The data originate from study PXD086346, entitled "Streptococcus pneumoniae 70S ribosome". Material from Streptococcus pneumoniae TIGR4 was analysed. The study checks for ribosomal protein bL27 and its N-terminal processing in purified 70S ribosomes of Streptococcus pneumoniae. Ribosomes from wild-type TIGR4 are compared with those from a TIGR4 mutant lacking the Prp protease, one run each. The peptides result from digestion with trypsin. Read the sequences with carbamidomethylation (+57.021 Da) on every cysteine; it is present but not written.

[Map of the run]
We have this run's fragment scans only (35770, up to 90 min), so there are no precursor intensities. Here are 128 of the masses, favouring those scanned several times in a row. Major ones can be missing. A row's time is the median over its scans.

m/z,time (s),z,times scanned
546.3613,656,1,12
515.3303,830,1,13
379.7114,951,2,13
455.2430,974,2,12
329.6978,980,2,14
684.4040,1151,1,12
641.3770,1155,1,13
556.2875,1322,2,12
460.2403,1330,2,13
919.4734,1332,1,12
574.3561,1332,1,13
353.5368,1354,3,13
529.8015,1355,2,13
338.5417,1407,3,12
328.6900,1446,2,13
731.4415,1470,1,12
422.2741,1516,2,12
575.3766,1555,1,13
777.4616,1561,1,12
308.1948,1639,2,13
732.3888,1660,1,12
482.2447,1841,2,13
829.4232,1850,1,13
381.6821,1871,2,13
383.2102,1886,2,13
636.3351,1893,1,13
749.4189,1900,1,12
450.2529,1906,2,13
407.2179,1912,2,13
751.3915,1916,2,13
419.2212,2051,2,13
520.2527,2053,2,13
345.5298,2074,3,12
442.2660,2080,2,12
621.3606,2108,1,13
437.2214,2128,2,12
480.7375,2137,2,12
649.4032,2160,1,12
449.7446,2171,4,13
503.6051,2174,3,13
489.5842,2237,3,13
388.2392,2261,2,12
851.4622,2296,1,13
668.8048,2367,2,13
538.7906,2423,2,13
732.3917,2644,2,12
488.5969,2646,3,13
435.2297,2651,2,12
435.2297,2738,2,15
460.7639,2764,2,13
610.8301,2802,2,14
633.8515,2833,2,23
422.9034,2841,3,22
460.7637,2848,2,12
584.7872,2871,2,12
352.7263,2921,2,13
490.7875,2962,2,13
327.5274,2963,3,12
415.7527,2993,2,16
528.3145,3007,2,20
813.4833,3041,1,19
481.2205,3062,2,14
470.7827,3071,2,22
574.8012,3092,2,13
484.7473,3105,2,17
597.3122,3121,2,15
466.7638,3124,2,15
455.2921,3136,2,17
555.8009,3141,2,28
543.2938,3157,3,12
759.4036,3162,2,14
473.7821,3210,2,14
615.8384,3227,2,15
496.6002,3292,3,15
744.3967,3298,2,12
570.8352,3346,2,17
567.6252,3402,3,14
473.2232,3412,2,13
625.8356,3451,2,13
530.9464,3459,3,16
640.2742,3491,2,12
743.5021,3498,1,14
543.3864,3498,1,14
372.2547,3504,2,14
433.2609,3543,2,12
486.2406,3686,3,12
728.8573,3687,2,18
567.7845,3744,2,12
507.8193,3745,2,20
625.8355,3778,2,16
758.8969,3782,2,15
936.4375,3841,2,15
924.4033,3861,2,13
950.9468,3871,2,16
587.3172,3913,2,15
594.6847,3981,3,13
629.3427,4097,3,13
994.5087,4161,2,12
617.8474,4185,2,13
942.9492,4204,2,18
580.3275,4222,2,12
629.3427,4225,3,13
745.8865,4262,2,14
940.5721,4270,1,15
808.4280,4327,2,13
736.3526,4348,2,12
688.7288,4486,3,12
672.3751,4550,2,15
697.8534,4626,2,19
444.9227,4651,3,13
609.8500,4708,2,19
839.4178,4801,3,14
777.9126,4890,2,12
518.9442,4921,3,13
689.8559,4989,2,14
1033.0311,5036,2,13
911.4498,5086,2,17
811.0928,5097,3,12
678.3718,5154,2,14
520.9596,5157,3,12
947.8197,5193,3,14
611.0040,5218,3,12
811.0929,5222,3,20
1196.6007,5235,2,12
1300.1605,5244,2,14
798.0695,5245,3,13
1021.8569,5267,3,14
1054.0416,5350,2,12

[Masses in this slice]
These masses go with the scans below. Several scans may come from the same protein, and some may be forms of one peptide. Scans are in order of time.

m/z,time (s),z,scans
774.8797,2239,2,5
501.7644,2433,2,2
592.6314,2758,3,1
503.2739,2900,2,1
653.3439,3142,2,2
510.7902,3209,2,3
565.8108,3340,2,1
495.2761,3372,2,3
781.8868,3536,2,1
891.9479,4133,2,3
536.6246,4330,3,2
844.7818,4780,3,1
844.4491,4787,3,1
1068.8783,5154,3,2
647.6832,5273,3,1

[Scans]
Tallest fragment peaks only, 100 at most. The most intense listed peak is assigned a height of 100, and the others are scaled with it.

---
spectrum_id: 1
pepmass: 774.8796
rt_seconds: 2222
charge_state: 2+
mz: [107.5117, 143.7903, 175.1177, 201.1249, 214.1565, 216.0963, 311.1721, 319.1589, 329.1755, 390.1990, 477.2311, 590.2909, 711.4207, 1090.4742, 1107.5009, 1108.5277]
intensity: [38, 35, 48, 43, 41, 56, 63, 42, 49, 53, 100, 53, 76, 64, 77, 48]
Proposed sequence: ISQLNSNSDISAGDK
How sure: fairly high, 90%
Protein: Cell shape-determining protein MreC (mreC, Q8DMY2)
Fragment ions:
- 477.2311: y5
- 1107.5009: y11
- 1090.4742: y11-NH3
- 311.1721: b3-H2O
- 216.0963: internal SQ
- 390.1990: y4
- 329.1755: b3
- 201.1249: b2
- 319.1589: y3

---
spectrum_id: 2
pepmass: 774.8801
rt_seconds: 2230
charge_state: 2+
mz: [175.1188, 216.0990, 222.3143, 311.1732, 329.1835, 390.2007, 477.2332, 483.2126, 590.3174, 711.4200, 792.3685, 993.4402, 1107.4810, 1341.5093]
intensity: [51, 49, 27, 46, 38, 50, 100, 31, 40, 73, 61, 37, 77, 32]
The same precursor as scan 1 and at about the same time. Shared peaks include that scan's b3, y4 and y5.
Proposed sequence: ISQLNSNSDISAGDK
How sure: high, 99%
Protein: Cell shape-determining protein MreC (mreC, Q8DMY2)
Fragment ions:
- 477.2332: y5
- 390.2007: y4
- 216.0990: internal SQ
- 311.1732: b3-H2O
- 590.3174: y6
- 329.1835: b3

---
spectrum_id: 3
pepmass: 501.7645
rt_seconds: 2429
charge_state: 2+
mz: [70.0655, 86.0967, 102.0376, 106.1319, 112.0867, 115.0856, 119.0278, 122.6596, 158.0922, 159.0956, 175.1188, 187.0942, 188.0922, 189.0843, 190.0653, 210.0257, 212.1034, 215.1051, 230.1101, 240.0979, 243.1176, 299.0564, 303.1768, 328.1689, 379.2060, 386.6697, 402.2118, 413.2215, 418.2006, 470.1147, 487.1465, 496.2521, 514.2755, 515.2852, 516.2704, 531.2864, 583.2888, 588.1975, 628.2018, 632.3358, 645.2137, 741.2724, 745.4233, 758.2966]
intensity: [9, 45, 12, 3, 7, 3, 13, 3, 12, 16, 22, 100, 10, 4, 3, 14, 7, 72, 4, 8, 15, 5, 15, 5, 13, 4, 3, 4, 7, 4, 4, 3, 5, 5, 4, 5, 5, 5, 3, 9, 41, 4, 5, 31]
Proposed sequence: QELTLDAGR
How sure: high, 99%
Protein: Cell shape-determining protein MreC (mreC, Q8DMY2)
Fragment ions:
- 86.0967: L/I immonium
- 175.1188: y1
- 303.1768: y3
- 158.0922: y1-NH3
- 632.3358: y6
- 240.0979: b2-H2O
- 418.2006: y4
- 112.0867: R-NH3 immonium
- 745.4233: y7
- 531.2864: y5
- 230.1101: a2

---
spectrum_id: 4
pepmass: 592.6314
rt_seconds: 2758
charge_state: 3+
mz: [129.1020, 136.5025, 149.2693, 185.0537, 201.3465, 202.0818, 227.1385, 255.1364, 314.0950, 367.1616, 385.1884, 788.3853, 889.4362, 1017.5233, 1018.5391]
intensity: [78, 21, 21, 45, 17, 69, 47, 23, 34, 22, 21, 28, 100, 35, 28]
Proposed sequence: SNEVESLKTENEQLR
How sure: fairly high, 90%
Protein: Cell shape-determining protein MreC (mreC, Q8DMY2)
Fragment ions:
- 889.4362: y7
- 202.0818: b2
- 185.0537: b2-NH3
- 1017.5233: y8
- 314.0950: b3-NH3
- 788.3853: y6

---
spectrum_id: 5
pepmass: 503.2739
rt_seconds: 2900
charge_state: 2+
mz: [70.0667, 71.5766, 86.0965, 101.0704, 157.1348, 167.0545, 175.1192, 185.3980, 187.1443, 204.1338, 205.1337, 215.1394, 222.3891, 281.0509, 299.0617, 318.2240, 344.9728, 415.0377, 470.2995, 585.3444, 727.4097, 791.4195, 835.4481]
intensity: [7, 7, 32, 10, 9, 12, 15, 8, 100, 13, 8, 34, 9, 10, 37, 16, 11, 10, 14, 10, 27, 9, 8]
Proposed sequence: TLAADVIM(ox)R
How sure: fairly high, 90%
Protein: Cell shape-determining protein MreC (mreC, Q8DMY2)
Fragment ions:
- 187.1443: a2
- 215.1394: b2
- 86.0965: L/I immonium
- 727.4097: y7-CH4SO
- 175.1192: y1
- 791.4195: y7

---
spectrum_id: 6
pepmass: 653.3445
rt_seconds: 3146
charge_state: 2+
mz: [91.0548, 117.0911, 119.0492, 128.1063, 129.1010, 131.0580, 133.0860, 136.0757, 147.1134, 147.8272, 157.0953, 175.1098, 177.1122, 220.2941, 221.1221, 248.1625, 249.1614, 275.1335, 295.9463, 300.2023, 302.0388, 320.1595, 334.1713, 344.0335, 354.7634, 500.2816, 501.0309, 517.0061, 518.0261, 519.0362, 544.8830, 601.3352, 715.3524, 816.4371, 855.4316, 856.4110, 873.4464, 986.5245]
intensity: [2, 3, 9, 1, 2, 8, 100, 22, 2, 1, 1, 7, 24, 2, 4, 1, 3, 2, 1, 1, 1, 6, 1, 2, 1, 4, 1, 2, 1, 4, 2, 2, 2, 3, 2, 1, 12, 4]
Proposed sequence: VGYLGTNTPIDR
How sure: high, 99%
Protein: Anaerobic ribonucleoside-triphosphate reductase (nrdD, A0A0H2UN67)
Fragment ions:
- 136.0757: Y immonium
- 873.4464: y8
- 320.1595: b3
- 500.2816: y4
- 986.5245: y9
- 816.4371: y7
- 601.3352: y5
- 129.1010: a2
- 855.4316: y8-H2O
- 856.4110: y8-NH3
- 157.0953: b2

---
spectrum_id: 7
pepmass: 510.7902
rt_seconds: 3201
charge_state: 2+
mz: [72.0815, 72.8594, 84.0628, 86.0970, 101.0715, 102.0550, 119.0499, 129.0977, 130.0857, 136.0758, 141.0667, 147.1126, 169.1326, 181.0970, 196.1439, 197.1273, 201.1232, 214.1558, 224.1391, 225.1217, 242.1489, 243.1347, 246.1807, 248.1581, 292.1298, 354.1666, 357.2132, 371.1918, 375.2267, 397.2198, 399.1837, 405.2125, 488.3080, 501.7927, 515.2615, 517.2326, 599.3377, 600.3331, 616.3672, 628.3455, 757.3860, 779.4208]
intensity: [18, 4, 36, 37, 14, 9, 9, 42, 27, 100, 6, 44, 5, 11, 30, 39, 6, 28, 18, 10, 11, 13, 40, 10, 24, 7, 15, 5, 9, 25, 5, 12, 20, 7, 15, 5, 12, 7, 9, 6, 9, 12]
Proposed sequence: QLYQLEVK
How sure: medium, 70%
Could also be: QIYQLEVK (very low, 30%)
Protein: Cell shape-determining protein MreC (mreC, Q8DMY2)
Fragment ions (top candidate):
- 136.0758: Y immonium
- 147.1126: y1
- 246.1807: y2
- 86.0970: L/I immonium
- 214.1558: a2
- 130.0857: y1-NH3
- 292.1298: internal YQ
- 488.3080: y4
- 72.0815: V immonium
- 224.1391: b2-H2O
- 515.2615: b4-H2O
- 357.2132: y3-H2O
- 101.0715: a1
- 243.1347: internal LE
- 599.3377: y5-NH3
- 405.2125: b3
- 779.4208: y6
- 242.1489: b2
- 225.1217: b2-NH3
- 616.3672: y5
- 757.3860: b6-H2O
- 102.0550: E immonium
- 375.2267: y3
- 628.3455: b5-H2O
- 371.1918: internal QLE

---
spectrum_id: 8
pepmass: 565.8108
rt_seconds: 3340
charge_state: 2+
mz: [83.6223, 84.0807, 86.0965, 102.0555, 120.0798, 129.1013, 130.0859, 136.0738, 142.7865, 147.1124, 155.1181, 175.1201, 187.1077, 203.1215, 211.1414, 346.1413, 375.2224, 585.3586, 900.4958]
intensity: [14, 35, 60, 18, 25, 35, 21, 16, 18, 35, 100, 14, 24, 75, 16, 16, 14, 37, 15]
Proposed sequence: VMDVTPLVEK
How sure: high, 99%
Protein: Anaerobic ribonucleoside-triphosphate reductase (nrdD, A0A0H2UN67)
Fragment ions:
- 203.1215: a2
- 86.0965: L/I immonium
- 585.3586: y5
- 129.1013: y1-H2O
- 84.0807: K-NH3 immonium
- 147.1124: y1
- 130.0859: y1-NH3
- 102.0555: E immonium
- 346.1413: b3
- 211.1414: internal PL
- 900.4958: y8
- 375.2224: y3

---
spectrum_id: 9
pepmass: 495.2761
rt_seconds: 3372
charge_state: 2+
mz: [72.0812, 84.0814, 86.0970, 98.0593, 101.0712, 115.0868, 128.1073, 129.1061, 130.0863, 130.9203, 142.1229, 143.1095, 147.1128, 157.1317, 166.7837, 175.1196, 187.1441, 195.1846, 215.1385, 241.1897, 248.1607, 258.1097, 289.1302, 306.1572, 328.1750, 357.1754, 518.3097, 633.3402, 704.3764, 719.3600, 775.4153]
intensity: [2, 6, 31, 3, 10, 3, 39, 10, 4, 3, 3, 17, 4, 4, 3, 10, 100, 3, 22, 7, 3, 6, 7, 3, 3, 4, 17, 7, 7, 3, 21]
Relative to scan 5, this peptide measures about 16.00 Da lighter. Recurring here: scan 5's b2 and y1. Moved by the same mass: that scan's y7 to 775.4153.
Proposed sequence: TLAADVIMR
How sure: high, 99%
Protein: Cell shape-determining protein MreC (mreC, Q8DMY2)
Fragment ions:
- 187.1441: a2
- 86.0970: L/I immonium
- 215.1385: b2
- 775.4153: y7
- 518.3097: y4
- 175.1196: y1
- 633.3402: y5
- 704.3764: y6
- 289.1302: y2-NH3
- 258.1097: internal AAD
- 357.1754: internal AADV
- 306.1572: y2
- 72.0812: V immonium

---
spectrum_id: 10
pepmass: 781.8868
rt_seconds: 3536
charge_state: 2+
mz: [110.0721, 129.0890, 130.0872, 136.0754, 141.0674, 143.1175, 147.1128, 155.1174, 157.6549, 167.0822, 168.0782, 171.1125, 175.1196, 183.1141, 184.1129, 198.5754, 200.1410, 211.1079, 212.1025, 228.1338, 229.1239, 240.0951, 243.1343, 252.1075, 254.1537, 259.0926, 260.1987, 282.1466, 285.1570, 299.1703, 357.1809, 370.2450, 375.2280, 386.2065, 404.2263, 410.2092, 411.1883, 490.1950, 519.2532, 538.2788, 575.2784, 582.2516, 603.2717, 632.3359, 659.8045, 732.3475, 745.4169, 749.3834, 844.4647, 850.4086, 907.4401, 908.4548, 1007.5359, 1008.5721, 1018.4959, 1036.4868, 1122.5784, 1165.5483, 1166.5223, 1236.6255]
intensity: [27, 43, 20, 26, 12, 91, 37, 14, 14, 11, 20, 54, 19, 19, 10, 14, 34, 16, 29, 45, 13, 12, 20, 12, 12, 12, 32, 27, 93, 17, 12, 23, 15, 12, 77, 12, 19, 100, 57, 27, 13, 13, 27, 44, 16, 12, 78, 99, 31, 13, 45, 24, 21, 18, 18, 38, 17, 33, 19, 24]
Proposed sequence: GLNLEEGTPNYDIK
How sure: high, 99%
Protein: Anaerobic ribonucleoside-triphosphate reductase (nrdD, A0A0H2UN67)
Fragment ions:
- 490.1950: internal PNYD
- 749.3834: y6
- 285.1570: b3
- 143.1175: a2
- 171.1125: b2
- 907.4401: y8
- 1036.4868: y9
- 147.1128: y1
- 1165.5483: y10
- 260.1987: y2
- 538.2788: y4
- 136.0754: Y immonium
- 130.0872: y1-NH3
- 1018.4959: y9-H2O
- 375.2280: y3
- 732.3475: y6-NH3
Another precursor seems to contribute: QGLEQAQTNHNDYVLIDTAGR [z=3] - y1 175.1196, b3 299.1703, y4 404.2263, y5 519.2532, y6 632.3359, y7 745.4169, y10 1122.5784, y11 1236.6255

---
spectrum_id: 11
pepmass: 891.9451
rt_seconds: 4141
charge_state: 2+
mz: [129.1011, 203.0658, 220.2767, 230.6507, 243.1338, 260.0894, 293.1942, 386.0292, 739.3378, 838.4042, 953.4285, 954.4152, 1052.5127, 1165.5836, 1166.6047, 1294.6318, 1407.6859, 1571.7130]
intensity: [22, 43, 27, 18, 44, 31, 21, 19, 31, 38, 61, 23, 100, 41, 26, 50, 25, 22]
Proposed sequence: LSADTHNVDVIELVGNS
How sure: fairly high, 90%
Protein: Cell shape-determining protein MreC (mreC, Q8DMY2)
Fragment ions:
- 1052.5127: b10
- 953.4285: b9
- 1294.6318: b12
- 243.1338: internal IE
- 203.0658: y2-NH3
- 1165.5836: b11
- 838.4042: b8
- 260.0894: y3-NH3
- 739.3378: b7
- 1407.6859: b13

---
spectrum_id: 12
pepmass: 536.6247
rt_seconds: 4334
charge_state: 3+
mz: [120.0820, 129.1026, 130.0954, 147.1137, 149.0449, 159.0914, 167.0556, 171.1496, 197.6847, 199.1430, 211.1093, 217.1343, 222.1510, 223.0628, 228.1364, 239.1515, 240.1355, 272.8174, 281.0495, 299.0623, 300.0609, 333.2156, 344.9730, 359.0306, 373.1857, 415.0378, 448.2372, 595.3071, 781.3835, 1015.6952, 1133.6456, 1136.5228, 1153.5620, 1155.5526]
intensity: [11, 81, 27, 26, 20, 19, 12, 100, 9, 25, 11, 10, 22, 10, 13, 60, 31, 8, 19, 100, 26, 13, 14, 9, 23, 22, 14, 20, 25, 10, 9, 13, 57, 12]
Proposed sequence: VVQKPFQWFDSVK
How sure: high, 99%
Protein: Cell shape-determining protein MreC (mreC, Q8DMY2)
Fragment ions:
- 171.1496: a2
- 129.1026: y1-H2O
- 1153.5620: y9
- 147.1137: y1
- 199.1430: b2
- 781.3835: y6
- 373.1857: internal PFQ
- 595.3071: y5
- 159.0914: W immonium
- 448.2372: y4
- 1136.5228: y9-NH3
- 333.2156: y3
- 120.0820: F immonium

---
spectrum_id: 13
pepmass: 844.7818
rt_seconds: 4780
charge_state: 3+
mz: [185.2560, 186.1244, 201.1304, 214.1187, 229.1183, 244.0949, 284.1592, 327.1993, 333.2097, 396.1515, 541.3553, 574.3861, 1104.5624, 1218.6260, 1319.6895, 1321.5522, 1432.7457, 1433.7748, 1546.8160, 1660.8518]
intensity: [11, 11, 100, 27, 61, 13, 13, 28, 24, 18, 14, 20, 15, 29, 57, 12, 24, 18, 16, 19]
Proposed sequence: VEENSTIVNLLTNTENADKISVK via the M+1 peak
How sure: fairly high, 90%
Protein: Cell shape-determining protein MreC (mreC, Q8DMY2)
Fragment ions:
- 229.1183: b2
- 1319.6895: y12
- 1218.6260: y11
- 327.1993: internal IVN
- 214.1187: internal VN
- 333.2097: y3
- 1432.7457: y13
- 574.3861: y5
- 1104.5624: y10

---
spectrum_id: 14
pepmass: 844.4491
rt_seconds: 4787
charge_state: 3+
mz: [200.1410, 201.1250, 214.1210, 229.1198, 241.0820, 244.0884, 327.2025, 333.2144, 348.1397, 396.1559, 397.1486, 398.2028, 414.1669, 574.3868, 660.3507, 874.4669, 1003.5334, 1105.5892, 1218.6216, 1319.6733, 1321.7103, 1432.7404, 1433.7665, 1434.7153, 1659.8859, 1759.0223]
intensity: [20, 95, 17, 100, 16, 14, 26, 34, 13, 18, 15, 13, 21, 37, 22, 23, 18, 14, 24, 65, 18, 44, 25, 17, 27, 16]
Proposed sequence: VEENSTIVNLLTNTENADKISVK
How sure: fairly high, 90%
Protein: Cell shape-determining protein MreC (mreC, Q8DMY2)
Fragment ions:
- 229.1198: b2
- 201.1250: a2
- 1319.6733: y12
- 1432.7404: y13
- 574.3868: y5
- 333.2144: y3
- 1659.8859: y15
- 327.2025: internal IVN
- 1218.6216: y11
- 660.3507: y12(2+)
- 1003.5334: y9

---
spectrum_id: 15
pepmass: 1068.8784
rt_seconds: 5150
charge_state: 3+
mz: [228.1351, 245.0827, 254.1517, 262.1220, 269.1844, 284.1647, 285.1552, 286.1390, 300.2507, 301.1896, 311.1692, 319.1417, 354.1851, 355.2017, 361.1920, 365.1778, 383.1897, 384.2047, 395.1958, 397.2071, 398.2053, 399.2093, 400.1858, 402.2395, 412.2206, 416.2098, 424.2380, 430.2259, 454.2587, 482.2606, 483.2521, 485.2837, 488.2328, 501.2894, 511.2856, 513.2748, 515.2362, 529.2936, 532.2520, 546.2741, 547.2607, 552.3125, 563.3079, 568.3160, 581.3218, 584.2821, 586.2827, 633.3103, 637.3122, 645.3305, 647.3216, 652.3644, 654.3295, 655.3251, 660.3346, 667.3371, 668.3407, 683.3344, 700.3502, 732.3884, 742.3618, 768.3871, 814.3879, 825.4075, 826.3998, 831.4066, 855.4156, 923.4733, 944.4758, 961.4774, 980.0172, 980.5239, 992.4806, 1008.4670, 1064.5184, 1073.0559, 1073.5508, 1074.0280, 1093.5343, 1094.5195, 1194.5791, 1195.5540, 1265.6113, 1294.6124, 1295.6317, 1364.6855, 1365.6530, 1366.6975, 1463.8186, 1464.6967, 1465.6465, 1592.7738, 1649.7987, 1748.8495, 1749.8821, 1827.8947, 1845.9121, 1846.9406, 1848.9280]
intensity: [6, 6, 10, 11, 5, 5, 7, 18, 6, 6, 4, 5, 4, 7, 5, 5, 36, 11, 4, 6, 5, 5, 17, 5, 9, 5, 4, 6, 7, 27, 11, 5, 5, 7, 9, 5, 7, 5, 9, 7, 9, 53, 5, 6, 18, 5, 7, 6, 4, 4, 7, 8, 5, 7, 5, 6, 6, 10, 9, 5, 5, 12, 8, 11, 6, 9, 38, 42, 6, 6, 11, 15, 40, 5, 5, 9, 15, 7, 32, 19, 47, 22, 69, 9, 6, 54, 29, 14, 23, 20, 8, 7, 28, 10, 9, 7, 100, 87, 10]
Proposed sequence: VTTGGLGNFNVADIPVGEVVATTHSTDYLTR
How sure: high, 99%
Protein: Cell shape-determining protein MreC (mreC, Q8DMY2)
Fragment ions:
- 1845.9121: y17
- 1265.6113: y11
- 1364.6855: y12
- 552.3125: y4
- 1194.5791: y10
- 923.4733: y17(2+)
- 992.4806: y8
- 855.4156: y7
- 383.1897: internal PVGE
- 1093.5343: y9
- 1649.7987: y15
- 482.2606: internal PVGEV
- 286.1390: internal VAD
- 1073.5508: y20(2+) 13C
- 980.5239: y18(2+) 13C
- 768.3871: y6
- 825.4075: y15(2+)
- 980.0172: y18(2+)
- 254.1517: internal PVG
- 683.3344: b8-NH3
- 1748.8495: y16
- 511.2856: b6-H2O
- 700.3502: b8
- 547.2607: y9(2+)
- 1073.0559: y20(2+)
- 1827.8947: y17-H2O
- 285.1552: internal LGN
- 1592.7738: y14
- 397.2071: internal ADIP
- 667.3371: y5
- 568.3160: b7-H2O
- 633.3103: y11(2+)
- 961.4774: b10
- 228.1351: internal GGL
- 732.3884: y13(2+)
- 284.1647: b3-H2O
- 1064.5184: y20-NH3(2+)
- 488.2328: y8-NH3(2+)
- 416.2098: b5
- 529.2936: b6
- 398.2053: b5-H2O
- 319.1417: internal GNF

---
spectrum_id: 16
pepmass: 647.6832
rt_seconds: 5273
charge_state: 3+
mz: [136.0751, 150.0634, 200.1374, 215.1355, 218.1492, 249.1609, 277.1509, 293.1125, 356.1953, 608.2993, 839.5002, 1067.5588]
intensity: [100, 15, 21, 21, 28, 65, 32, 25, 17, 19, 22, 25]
Proposed sequence: IYEIQNIVEHELLEAK
How sure: low, 60%
Could also be: anything else (low, 40%)
Protein: Anaerobic ribonucleoside-triphosphate reductase (nrdD, A0A0H2UN67), if the peptide is right
Fragment ions:
- 136.0751: Y immonium
- 249.1609: a2
- 277.1509: b2
- 218.1492: y2
- 1067.5588: y9
- 293.1125: internal YE
- 200.1374: y2-H2O
- 356.1953: internal IQN

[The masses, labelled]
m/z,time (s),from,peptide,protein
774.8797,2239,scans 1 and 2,ISQLNSNSDISAGDK,mreC
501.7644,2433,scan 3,QELTLDAGR,mreC
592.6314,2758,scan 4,SNEVESLKTENEQLR,mreC
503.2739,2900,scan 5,TLAADVIM(ox)R,mreC
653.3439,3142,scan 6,VGYLGTNTPIDR,nrdD
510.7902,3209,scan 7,QLYQLEVK (I or L uncertain),mreC
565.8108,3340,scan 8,VMDVTPLVEK,nrdD
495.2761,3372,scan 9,TLAADVIMR,mreC
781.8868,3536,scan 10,GLNLEEGTPNYDIK,nrdD
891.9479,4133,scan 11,LSADTHNVDVIELVGNS,mreC
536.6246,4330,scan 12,VVQKPFQWFDSVK,mreC
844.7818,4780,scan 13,VEENSTIVNLLTNTENADKISVK via the M+1 peak,mreC
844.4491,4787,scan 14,VEENSTIVNLLTNTENADKISVK,mreC
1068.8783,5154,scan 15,VTTGGLGNFNVADIPVGEVVATTHSTDYLTR,mreC
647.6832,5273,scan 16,IYEIQNIVEHELLEAK (uncertain),"nrdD, if the peptide is right"

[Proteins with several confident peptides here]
- Scans 1, 2, 3, 4, 5, 7, 9, 11, 12, 13, 14 and 15: 9 peptides of Cell shape-determining protein MreC (mreC, Q8DMY2). These scans cover residues 46-58, 77-99, 113-121, 128-136, 159-181, 205-250 and 256-272 of its 272 residues.
- Scans 6, 8 and 10: 3 peptides of Anaerobic ribonucleoside-triphosphate reductase (nrdD, A0A0H2UN67). These scans cover residues 42-51, 352-365 and 647-658 of its 735 residues. Scan 16 may belong here too.